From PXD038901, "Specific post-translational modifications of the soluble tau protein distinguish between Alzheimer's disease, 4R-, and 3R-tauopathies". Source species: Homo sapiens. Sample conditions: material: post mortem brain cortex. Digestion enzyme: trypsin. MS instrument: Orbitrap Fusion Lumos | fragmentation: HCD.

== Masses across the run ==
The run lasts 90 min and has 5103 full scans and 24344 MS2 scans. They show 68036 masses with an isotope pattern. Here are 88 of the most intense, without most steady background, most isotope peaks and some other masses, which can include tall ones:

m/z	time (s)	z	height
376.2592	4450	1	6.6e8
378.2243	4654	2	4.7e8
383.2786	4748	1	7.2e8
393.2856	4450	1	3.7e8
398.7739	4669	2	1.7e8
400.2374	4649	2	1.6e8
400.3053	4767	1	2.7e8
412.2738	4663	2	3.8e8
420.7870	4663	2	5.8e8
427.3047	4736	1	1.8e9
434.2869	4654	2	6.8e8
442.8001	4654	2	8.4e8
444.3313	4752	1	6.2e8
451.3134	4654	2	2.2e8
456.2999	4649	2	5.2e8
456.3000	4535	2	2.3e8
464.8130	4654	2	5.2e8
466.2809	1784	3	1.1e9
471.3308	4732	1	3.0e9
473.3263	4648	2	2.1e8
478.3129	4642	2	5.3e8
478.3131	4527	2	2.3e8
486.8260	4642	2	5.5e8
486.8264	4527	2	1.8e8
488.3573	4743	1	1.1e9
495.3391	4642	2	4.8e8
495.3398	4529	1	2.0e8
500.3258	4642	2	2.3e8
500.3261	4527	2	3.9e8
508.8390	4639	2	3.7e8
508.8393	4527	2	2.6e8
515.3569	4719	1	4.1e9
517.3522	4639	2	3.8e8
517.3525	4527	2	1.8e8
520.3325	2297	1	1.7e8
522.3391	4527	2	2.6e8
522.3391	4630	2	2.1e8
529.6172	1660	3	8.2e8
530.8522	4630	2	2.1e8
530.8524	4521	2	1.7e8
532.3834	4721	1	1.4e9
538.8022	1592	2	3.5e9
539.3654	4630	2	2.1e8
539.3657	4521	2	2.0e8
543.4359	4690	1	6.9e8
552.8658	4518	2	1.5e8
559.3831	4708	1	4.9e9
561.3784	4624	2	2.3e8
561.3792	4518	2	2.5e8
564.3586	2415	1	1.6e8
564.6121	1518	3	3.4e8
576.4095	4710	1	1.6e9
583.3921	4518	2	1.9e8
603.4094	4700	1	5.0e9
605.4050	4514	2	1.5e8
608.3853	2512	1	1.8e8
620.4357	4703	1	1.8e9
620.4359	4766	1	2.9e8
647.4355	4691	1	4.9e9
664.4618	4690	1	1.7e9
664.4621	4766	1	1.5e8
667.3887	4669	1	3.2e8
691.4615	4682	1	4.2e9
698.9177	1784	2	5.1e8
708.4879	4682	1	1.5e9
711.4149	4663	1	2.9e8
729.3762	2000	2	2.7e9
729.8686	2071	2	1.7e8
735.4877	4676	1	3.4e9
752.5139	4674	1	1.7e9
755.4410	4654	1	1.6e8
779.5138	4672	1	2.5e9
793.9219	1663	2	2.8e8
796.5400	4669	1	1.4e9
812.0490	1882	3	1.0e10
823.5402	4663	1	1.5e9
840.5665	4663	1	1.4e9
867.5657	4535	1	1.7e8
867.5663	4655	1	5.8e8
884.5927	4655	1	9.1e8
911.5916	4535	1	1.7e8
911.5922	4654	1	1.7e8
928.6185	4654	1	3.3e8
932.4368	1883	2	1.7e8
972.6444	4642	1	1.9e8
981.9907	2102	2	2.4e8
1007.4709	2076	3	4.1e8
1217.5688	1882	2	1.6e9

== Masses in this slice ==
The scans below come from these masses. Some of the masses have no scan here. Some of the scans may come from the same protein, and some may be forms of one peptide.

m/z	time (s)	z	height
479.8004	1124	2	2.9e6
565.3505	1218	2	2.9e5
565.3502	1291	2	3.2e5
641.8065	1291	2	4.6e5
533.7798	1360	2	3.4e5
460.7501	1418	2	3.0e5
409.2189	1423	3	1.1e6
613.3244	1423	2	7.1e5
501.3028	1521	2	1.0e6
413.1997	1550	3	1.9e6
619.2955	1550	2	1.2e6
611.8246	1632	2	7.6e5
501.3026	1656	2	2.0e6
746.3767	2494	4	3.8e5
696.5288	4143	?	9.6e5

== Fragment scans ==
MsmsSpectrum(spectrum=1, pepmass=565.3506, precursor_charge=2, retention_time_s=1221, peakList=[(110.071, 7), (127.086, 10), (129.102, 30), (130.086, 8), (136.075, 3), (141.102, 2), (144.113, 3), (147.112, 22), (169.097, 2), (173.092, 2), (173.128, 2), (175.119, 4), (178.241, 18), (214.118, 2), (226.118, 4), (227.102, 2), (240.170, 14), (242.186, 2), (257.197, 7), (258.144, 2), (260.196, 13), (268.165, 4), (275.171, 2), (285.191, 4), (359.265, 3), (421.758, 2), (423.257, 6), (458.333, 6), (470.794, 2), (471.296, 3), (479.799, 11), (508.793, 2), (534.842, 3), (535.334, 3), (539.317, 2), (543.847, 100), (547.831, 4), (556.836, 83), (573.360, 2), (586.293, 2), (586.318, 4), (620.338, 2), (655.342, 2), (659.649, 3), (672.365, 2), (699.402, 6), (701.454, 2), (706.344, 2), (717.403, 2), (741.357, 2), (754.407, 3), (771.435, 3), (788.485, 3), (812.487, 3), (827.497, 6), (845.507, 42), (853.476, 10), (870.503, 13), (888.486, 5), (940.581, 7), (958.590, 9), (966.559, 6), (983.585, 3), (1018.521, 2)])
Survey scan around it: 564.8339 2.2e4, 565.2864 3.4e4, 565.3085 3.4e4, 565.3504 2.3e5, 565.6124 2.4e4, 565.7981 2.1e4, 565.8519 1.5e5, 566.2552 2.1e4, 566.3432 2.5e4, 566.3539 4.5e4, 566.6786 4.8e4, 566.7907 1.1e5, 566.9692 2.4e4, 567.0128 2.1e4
Annotated peaks: 147.112 is y(1), 260.196 is y(2), 359.265 is y(3), 458.333 is y(4), 573.360 is y(5), 701.454 is y(6), 788.485 is y(7), 845.507 is y(8), 423.257 is y(8)²⁺, 958.590 is y(9), 479.799 is y(9)²⁺, 285.191 is b(2), 672.365 is b(6), 771.435 is b(7), 870.503 is b(8), 983.585 is b(9), 129.102 is y(1)-H2O, 130.086 is y(1)-NH3, 242.186 is y(2)-H2O, 827.497 is y(8)-H2O, 940.581 is y(9)-H2O, 470.794 is y(9)-H2O²⁺, 268.165 is b(2)-NH3, 655.342 is b(6)-NH3, 754.407 is b(7)-NH3, 853.476 is b(8)-NH3, 966.559 is b(9)-NH3, 144.113 is a(1), 257.197 is a(2), 556.836 is parent-NH3²⁺, 258.144 is int LGS
Possible sequences:
1. (+43.01)-KLGSKDVVIK	0.50
2. K(+43.01)LGSKDVVIK	0.40
Localization is not certain.
Source protein: Succinate--CoA ligase [ADP-forming] subunit beta, mitochondrial (SUCLA2, Q9P2R7)

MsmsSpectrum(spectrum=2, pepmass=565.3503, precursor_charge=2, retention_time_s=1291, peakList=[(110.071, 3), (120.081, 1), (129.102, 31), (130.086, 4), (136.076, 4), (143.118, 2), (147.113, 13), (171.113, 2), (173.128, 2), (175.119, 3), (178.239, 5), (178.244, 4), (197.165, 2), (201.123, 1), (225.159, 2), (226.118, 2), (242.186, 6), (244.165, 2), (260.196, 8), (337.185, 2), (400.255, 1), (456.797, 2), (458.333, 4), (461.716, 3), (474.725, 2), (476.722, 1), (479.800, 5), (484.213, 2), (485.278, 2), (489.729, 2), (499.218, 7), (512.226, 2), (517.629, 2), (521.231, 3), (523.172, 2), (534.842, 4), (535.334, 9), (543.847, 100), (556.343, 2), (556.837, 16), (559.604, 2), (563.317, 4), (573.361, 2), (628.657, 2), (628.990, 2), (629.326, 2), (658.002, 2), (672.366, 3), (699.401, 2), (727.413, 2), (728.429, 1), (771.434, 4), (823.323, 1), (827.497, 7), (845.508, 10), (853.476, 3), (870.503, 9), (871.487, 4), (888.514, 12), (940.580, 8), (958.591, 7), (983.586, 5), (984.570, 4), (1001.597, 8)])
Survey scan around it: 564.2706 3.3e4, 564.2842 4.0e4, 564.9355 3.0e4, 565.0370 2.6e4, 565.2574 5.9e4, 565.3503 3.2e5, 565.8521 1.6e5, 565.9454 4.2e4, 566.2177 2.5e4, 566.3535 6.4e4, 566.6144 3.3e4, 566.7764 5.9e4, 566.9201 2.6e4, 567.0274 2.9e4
Annotated peaks: 147.113 is y(1), 260.196 is y(2), 458.333 is y(4), 573.361 is y(5), 845.508 is y(8), 958.591 is y(9), 479.800 is y(9)²⁺, 672.366 is b(6), 771.434 is b(7), 870.503 is b(8), 983.586 is b(9), 129.102 is y(1)-H2O, 130.086 is y(1)-NH3, 242.186 is y(2)-H2O, 827.497 is y(8)-H2O, 940.580 is y(9)-H2O, 853.476 is b(8)-NH3, 556.343 is parent-H2O²⁺, 556.837 is parent-NH3²⁺
Possible sequences:
1. K(+43.01)LGSKDVVIK	0.65
2. (+43.01)-KLGSKDVVIK	0.15
3. KLGSK(+43.01)DVVIK	0.10
Localization is not certain.
Source protein: Succinate--CoA ligase [ADP-forming] subunit beta, mitochondrial (SUCLA2, Q9P2R7)

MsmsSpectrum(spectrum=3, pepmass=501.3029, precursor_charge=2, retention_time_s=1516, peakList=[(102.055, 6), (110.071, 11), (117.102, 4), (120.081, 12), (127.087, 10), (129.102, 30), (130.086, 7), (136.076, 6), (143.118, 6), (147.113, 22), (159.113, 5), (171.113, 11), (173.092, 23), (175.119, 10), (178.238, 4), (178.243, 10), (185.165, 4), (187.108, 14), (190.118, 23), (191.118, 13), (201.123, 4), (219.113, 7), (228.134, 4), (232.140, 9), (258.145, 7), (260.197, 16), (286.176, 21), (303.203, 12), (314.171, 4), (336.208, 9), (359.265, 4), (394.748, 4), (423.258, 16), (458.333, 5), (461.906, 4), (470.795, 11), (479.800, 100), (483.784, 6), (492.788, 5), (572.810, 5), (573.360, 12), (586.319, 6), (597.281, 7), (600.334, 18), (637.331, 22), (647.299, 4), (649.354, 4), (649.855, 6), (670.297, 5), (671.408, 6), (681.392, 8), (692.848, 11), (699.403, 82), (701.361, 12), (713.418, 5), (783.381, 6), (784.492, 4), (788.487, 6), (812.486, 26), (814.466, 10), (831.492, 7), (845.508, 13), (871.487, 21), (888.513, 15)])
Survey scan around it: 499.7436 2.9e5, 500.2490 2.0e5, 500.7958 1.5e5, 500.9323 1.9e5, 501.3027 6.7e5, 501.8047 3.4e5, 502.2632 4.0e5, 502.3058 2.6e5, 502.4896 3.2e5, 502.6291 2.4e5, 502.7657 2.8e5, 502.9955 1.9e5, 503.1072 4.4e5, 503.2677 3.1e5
Annotated peaks: 147.113 is y(1), 260.197 is y(2), 359.265 is y(3), 458.333 is y(4), 573.360 is y(5), 831.492 is y(7), 888.513 is y(8), 171.113 is b(2), 258.145 is b(3), 129.102 is y(1)-H2O, 130.086 is y(1)-NH3, 814.466 is y(7)-NH3, 871.487 is y(8)-NH3, 143.118 is a(2), 492.788 is parent-NH3²⁺
Possible sequences:
1. LGSK(+43.01)DVVIK	0.40
2. LGSKDVVIK(+43.01)	0.25
3. (+43.01)-LGSKDVVIK	0.20
Localization is not certain.
Source protein: Succinate--CoA ligase [ADP-forming] subunit beta, mitochondrial (SUCLA2, Q9P2R7)

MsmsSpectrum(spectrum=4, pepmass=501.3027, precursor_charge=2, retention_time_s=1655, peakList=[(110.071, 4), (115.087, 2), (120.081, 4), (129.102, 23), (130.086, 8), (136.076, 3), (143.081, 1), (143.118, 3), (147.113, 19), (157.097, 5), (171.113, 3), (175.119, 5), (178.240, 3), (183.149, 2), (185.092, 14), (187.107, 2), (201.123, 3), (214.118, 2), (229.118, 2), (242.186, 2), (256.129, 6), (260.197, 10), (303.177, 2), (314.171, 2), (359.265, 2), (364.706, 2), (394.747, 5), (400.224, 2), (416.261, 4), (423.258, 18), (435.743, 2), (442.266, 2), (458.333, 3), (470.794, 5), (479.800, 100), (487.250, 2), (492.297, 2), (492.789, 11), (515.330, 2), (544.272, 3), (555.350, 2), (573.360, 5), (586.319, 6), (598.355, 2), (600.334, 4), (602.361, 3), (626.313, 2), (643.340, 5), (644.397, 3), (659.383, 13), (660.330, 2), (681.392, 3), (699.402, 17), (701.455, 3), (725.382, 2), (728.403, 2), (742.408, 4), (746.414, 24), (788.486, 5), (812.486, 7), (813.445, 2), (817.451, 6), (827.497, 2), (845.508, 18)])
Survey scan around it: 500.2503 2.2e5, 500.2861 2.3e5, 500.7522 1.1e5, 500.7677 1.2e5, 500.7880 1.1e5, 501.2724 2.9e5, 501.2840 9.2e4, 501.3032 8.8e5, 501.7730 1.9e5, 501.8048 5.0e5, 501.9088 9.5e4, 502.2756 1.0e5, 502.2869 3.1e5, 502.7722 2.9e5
Annotated peaks: 147.113 is y(1), 260.197 is y(2), 359.265 is y(3), 458.333 is y(4), 573.360 is y(5), 701.455 is y(6), 788.486 is y(7), 394.747 is y(7)²⁺, 845.508 is y(8), 423.258 is y(8)²⁺, 157.097 is b(1), 214.118 is b(2), 544.272 is b(5), 643.340 is b(6), 742.408 is b(7), 130.086 is y(1)-NH3, 242.186 is y(2)-H2O, 555.350 is y(5)-H2O, 827.497 is y(8)-H2O, 626.313 is b(6)-NH3, 725.382 is b(7)-NH3, 129.102 is a(1), 492.297 is parent-H2O²⁺, 492.789 is parent-NH3²⁺, 314.171 is int DVV, 442.266 is int KDVV
Possible sequences:
1. (+43.01)-LGSKDVVIK	0.85
Source protein: Succinate--CoA ligase [ADP-forming] subunit beta, mitochondrial (SUCLA2, Q9P2R7)

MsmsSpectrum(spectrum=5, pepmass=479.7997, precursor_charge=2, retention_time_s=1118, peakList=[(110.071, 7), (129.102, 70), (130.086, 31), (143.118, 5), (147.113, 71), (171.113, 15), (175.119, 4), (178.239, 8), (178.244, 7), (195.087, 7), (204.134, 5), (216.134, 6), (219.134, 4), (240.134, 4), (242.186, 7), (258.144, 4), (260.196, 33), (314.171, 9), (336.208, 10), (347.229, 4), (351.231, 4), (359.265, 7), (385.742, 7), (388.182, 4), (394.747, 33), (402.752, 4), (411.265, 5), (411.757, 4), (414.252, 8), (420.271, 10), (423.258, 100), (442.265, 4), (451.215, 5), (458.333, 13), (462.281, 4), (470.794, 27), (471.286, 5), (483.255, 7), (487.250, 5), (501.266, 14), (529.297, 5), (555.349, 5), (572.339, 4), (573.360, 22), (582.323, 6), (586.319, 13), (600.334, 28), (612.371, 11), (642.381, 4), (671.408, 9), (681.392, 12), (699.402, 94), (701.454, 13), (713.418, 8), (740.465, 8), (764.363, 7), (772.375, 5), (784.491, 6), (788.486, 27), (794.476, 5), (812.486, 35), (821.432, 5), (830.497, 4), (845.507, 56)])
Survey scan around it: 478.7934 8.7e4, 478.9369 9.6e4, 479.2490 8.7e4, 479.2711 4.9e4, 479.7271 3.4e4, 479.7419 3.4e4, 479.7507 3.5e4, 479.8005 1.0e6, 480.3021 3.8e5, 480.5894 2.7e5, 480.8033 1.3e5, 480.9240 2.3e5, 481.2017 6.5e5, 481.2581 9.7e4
Against scan 4, this peptide measures about 43.01 Da lighter. Recurring here: scan 4's y(3), y(4), y(5), y(6), y(7), y(7)²⁺, y(8) and y(8)²⁺. Moved by the same mass: scan 4's b(2) to 171.113, b(5) to 501.266, b(6) to 600.334, b(7) to 699.402.
Annotated peaks: 147.113 is y(1), 260.196 is y(2), 359.265 is y(3), 458.333 is y(4), 573.360 is y(5), 701.454 is y(6), 351.231 is y(6)²⁺, 788.486 is y(7), 394.747 is y(7)²⁺, 845.507 is y(8), 423.258 is y(8)²⁺, 171.113 is b(2), 258.144 is b(3), 501.266 is b(5), 600.334 is b(6), 699.402 is b(7), 812.486 is b(8), 129.102 is y(1)-H2O, 130.086 is y(1)-NH3, 242.186 is y(2)-H2O, 555.349 is y(5)-H2O, 385.742 is y(7)-H2O²⁺, 414.252 is y(8)-H2O²⁺, 240.134 is b(3)-H2O, 483.255 is b(5)-H2O, 582.323 is b(6)-H2O, 681.392 is b(7)-H2O, 794.476 is b(8)-H2O, 143.118 is a(2), 572.339 is a(6), 671.408 is a(7), 784.491 is a(8), 470.794 is parent-H2O²⁺, 471.286 is parent-NH3²⁺, 216.134 is int SK, 314.171 is int DVV, 388.182 is int GSKD, 442.265 is int KDVV
Possible sequences:
1. LGSKDVVIK	0.99
Source protein: Succinate--CoA ligase [ADP-forming] subunit beta, mitochondrial (SUCLA2, Q9P2R7)

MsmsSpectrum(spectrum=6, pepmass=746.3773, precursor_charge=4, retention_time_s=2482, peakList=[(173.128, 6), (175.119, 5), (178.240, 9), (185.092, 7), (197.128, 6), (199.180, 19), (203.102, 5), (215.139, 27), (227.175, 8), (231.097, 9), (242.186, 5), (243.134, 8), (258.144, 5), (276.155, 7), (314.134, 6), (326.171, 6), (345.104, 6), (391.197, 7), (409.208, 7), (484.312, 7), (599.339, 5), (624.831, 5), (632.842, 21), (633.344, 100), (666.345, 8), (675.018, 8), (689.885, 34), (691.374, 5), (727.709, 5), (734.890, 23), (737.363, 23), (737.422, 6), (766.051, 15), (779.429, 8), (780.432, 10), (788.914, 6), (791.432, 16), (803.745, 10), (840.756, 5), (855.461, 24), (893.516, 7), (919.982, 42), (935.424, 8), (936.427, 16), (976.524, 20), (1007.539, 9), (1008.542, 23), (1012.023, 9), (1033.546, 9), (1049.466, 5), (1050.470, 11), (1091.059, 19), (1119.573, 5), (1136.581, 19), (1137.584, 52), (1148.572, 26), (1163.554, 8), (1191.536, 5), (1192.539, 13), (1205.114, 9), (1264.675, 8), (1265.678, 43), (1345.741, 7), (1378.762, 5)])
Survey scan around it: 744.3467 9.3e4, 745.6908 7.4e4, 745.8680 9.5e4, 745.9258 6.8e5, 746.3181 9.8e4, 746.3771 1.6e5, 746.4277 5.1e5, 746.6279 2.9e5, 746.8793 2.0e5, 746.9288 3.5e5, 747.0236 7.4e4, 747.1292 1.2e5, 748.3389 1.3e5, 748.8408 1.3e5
Annotated peaks: 175.119 is y(1), 691.374 is y(11)²⁺, 734.890 is y(12)²⁺, 791.432 is y(13)²⁺, 855.461 is y(14)²⁺, 919.982 is y(15)²⁺, 976.524 is y(16)²⁺, 1033.546 is y(17)²⁺, 1091.059 is y(18)²⁺, 727.709 is y(18)³⁺, 1148.572 is y(19)²⁺, 766.051 is y(19)³⁺, 1205.114 is y(20)²⁺, 803.745 is y(20)³⁺, 243.134 is b(2), 326.171 is b(3)-H2O, 215.139 is a(2), 345.104 is int DN(+0.98)N
Possible sequences:
1. ELTTEIDN(+0.98)NIEQISSYKSEITELRR	0.90
2. ELTTEIDNN(+0.98)IEQISSYKSEITELRR	0.05
Localization is not certain.
Source protein: Keratin, type I cytoskeletal 10 (KRT10, P13645) (or a close relative)

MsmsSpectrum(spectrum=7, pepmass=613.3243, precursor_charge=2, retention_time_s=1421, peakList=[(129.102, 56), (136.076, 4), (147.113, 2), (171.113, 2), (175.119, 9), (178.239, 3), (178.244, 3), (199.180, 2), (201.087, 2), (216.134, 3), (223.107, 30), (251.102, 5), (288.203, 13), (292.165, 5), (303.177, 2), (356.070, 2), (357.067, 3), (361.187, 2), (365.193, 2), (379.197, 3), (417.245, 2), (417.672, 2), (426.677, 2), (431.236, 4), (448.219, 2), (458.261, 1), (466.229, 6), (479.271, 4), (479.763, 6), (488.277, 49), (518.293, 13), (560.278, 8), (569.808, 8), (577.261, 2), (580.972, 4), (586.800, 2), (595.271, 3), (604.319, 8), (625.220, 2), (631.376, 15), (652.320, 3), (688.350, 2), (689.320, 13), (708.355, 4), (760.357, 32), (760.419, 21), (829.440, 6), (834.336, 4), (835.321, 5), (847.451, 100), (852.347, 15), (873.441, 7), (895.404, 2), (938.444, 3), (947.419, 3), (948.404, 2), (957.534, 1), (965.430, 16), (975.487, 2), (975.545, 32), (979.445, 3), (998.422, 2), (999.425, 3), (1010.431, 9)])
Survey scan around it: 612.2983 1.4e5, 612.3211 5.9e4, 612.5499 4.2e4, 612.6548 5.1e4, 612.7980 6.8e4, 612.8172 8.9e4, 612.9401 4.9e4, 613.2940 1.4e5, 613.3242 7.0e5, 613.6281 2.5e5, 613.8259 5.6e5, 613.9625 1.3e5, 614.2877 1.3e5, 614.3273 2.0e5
Annotated peaks: 175.119 is y(1), 288.203 is y(2), 417.245 is y(3), 518.293 is y(4), 631.376 is y(5), 760.419 is y(6), 847.451 is y(7), 975.545 is y(8), 488.277 is y(8)²⁺, 569.808 is y(9)²⁺, 251.102 is b(2), 379.197 is b(3), 466.229 is b(4), 595.271 is b(5), 708.355 is b(6), 938.444 is b(8), 829.440 is y(7)-H2O, 957.534 is y(8)-H2O, 479.271 is y(8)-H2O²⁺, 479.763 is y(8)-NH3²⁺, 361.187 is b(3)-H2O, 448.219 is b(4)-H2O, 577.261 is b(5)-H2O, 223.107 is a(2), 604.319 is parent-H2O²⁺, 216.134 is int KS, 292.165 is int YK, 458.261 is int KSEI, 136.076 is Imm-Y
Possible sequences:
1. SYKSEITELR	0.99
Source protein: Keratin, type I cytoskeletal 10 (KRT10, P13645) (or a close relative)

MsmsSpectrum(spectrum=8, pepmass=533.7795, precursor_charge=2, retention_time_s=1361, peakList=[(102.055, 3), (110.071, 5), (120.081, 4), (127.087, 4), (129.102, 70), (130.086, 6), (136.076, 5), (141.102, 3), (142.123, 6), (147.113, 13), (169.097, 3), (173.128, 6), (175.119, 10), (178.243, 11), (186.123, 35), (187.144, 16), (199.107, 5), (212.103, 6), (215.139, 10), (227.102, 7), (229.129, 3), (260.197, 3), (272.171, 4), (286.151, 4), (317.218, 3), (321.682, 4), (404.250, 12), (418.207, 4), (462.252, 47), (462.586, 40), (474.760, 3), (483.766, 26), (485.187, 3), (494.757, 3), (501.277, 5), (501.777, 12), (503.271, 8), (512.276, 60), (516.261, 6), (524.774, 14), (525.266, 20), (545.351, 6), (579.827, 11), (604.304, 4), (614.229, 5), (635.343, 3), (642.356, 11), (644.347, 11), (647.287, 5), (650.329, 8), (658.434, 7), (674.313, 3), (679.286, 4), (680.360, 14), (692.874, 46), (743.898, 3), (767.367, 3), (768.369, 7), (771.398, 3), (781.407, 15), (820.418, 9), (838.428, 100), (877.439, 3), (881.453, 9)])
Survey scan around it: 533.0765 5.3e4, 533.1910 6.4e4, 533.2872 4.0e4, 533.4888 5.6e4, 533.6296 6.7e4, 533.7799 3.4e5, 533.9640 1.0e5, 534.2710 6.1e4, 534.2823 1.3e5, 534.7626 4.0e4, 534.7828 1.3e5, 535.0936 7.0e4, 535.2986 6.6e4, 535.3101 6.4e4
Annotated peaks: 147.113 is y(1), 260.197 is y(2), 317.218 is y(3), 404.250 is y(4), 680.360 is y(6), 781.407 is y(7), 838.428 is y(8), 483.766 is y(9)²⁺, 229.129 is b(2), 286.151 is b(3), 129.102 is y(1)-H2O, 130.086 is y(1)-NH3, 820.418 is y(8)-H2O, 474.760 is y(9)-H2O²⁺, 212.103 is b(2)-NH3, 516.261 is b(5)-H2O, 524.774 is parent-H2O²⁺, 525.266 is parent-NH3²⁺, 102.055 is Imm-E, 120.081 is Imm-F
Possible sequences:
1. (+43.01)-GKGTFESGLK	0.85
Source protein: Succinate--CoA ligase [ADP-forming] subunit beta, mitochondrial (SUCLA2, Q9P2R7)

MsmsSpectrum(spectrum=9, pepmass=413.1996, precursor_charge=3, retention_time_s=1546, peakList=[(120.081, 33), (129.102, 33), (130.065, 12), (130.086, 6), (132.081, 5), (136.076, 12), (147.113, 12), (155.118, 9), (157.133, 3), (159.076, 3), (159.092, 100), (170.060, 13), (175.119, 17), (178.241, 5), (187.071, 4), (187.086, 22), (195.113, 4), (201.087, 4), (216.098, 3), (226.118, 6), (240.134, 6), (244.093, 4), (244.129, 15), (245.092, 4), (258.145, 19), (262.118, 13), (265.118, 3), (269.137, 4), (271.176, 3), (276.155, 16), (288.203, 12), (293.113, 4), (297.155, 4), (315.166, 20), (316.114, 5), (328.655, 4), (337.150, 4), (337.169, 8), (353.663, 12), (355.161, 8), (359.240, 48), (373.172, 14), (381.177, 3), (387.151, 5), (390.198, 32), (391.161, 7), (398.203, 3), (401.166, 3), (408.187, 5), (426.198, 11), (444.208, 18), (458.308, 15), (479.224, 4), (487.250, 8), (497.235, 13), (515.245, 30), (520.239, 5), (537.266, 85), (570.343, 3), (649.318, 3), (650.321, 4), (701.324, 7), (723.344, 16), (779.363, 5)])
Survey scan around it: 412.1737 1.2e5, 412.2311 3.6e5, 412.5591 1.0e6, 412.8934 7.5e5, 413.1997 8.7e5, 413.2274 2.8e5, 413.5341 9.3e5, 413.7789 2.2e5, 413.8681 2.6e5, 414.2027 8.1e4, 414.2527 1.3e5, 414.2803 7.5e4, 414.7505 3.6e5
Annotated peaks: 147.113 is y(1), 276.155 is y(2), 390.198 is y(3), 537.266 is y(4), 269.137 is y(4)²⁺, 723.344 is y(5), 244.129 is b(2), 315.166 is b(3), 444.208 is b(4), 515.245 is b(5), 701.324 is b(6), 129.102 is y(1)-H2O, 130.086 is y(1)-NH3, 258.145 is y(2)-H2O, 373.172 is y(3)-NH3, 187.086 is y(3)-NH3²⁺, 520.239 is y(4)-NH3, 353.663 is y(5)-NH3²⁺, 226.118 is b(2)-H2O, 297.155 is b(3)-H2O, 426.198 is b(4)-H2O, 497.235 is b(5)-H2O, 487.250 is a(5), 159.076 is int DA-CO, 187.071 is int DA, 201.087 is int AE, 216.098 is int NE-CO, 244.093 is int NE, 262.118 is int FN, 316.114 is int DAE, 387.151 is int DAEA, 391.161 is int FNE, 120.081 is Imm-F, 159.092 is Imm-W
Possible sequences:
1. KDAEAWFNEK	0.99
Source protein: Keratin, type I cytoskeletal 10 (KRT10, P13645) (or a close relative)

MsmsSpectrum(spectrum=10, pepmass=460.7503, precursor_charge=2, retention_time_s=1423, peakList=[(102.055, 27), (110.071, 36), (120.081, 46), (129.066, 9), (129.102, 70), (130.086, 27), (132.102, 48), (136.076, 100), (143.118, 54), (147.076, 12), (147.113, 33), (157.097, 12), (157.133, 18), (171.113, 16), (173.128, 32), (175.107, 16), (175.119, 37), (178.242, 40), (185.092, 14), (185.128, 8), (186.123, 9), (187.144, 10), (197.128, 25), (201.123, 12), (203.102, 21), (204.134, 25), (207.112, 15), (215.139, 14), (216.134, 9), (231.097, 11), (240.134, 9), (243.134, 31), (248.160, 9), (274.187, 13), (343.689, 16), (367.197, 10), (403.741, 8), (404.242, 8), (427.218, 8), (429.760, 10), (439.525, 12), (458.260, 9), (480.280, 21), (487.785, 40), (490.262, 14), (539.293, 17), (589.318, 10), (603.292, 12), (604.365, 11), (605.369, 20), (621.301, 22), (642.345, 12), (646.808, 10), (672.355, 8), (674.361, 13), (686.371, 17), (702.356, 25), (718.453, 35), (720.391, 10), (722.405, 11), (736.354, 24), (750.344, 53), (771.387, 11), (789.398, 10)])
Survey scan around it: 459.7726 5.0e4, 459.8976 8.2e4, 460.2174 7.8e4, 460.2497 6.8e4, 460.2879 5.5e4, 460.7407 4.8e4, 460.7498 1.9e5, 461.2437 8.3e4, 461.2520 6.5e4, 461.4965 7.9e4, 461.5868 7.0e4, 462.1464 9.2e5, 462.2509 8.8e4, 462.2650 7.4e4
Annotated peaks: 132.102 is y(1), 216.134 is b(2), 458.260 is b(4), 789.398 is b(7), 243.134 is y(2)-H2O, 642.345 is b(6)-H2O, 771.387 is b(7)-H2O, 102.055 is Imm-E
Possible sequences:
1. SKELTTEI	0.30
Source protein: Keratin, type I cytoskeletal 10 (KRT10, P13645) (or a close relative), if the peptide is right

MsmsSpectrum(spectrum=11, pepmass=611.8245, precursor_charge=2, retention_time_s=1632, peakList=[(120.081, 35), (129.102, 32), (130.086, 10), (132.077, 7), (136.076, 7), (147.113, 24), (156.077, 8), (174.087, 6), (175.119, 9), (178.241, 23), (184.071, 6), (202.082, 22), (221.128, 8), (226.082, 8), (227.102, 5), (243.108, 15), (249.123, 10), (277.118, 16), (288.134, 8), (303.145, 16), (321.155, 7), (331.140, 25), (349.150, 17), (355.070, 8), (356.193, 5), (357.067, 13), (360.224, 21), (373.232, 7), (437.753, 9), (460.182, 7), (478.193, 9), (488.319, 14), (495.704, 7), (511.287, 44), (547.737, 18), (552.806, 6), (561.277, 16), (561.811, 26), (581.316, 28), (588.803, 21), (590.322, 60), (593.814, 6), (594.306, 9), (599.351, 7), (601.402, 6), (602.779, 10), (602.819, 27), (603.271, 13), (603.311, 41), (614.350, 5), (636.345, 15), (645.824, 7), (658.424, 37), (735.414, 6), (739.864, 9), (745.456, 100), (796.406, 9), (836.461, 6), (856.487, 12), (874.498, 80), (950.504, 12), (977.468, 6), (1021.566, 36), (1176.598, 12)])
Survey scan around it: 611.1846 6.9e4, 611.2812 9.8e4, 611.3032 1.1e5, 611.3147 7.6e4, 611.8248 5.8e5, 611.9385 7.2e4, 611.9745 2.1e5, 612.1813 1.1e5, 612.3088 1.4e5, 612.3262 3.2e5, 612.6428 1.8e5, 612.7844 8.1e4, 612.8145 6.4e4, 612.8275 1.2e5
Annotated peaks: 147.113 is y(1), 360.224 is y(4), 488.319 is y(5), 601.402 is y(6), 658.424 is y(7), 745.456 is y(8), 373.232 is y(8)²⁺, 874.498 is y(9), 437.753 is y(9)²⁺, 1021.566 is y(10), 511.287 is y(10)²⁺, 561.811 is y(11)²⁺, 202.082 is b(2), 349.150 is b(3), 478.193 is b(4), 977.468 is b(10), 129.102 is y(1)-H2O, 130.086 is y(1)-NH3, 856.487 is y(9)-H2O, 552.806 is y(11)-H2O²⁺, 184.071 is b(2)-H2O, 331.140 is b(3)-H2O, 460.182 is b(4)-H2O, 174.087 is a(2), 321.155 is a(3), 602.819 is parent-H2O²⁺, 603.311 is parent-NH3²⁺, 221.128 is int TF-CO, 249.123 is int TF, 277.118 is int FE, 120.081 is Imm-F
Possible sequences:
1. (+43.01)-GTFESGLKGGVK	0.75
Source protein: Succinate--CoA ligase [ADP-forming] subunit beta, mitochondrial (SUCLA2, Q9P2R7), if the peptide is right

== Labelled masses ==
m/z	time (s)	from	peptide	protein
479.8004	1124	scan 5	LGSKDVVIK	SUCLA2
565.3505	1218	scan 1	(+43.01)-KLGSKDVVIK (site uncertain)	SUCLA2
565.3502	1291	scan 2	K(+43.01)LGSKDVVIK (site uncertain)	SUCLA2
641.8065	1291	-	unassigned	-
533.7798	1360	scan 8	(+43.01)-GKGTFESGLK	SUCLA2
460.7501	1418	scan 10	SKELTTEI (only a guess)	KRT10 (or a close relative), if the peptide is right
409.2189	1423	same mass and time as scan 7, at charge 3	SYKSEITELR	KRT10 (or a close relative)
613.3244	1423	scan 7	SYKSEITELR	KRT10 (or a close relative)
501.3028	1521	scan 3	LGSK(+43.01)DVVIK (site uncertain)	SUCLA2
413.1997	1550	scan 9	KDAEAWFNEK	KRT10 (or a close relative)
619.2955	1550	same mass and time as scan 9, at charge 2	KDAEAWFNEK	KRT10 (or a close relative)
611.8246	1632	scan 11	(+43.01)-GTFESGLKGGVK (uncertain)	SUCLA2, if the peptide is right
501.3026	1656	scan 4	(+43.01)-LGSKDVVIK	SUCLA2
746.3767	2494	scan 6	ELTTEIDN(+0.98)NIEQISSYKSEITELRR (site uncertain)	KRT10 (or a close relative)
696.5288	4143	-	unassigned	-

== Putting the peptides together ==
- Scans 1, 2, 3, 4, 5 and 8: 3 peptides of Succinate--CoA ligase [ADP-forming] subunit beta, mitochondrial (SUCLA2, Q9P2R7). These scans cover residues 89-98 and 107-116 of its 463 residues. Scan 11 may belong here too.
- Scans 6, 7 and 9: 3 peptides of Keratin, type I cytoskeletal 10 (KRT10, P13645). These scans cover residues 334-343 and 346-370 of its 584 residues. 1 of the peptides could also come from a close relative. Scan 10 may belong here too.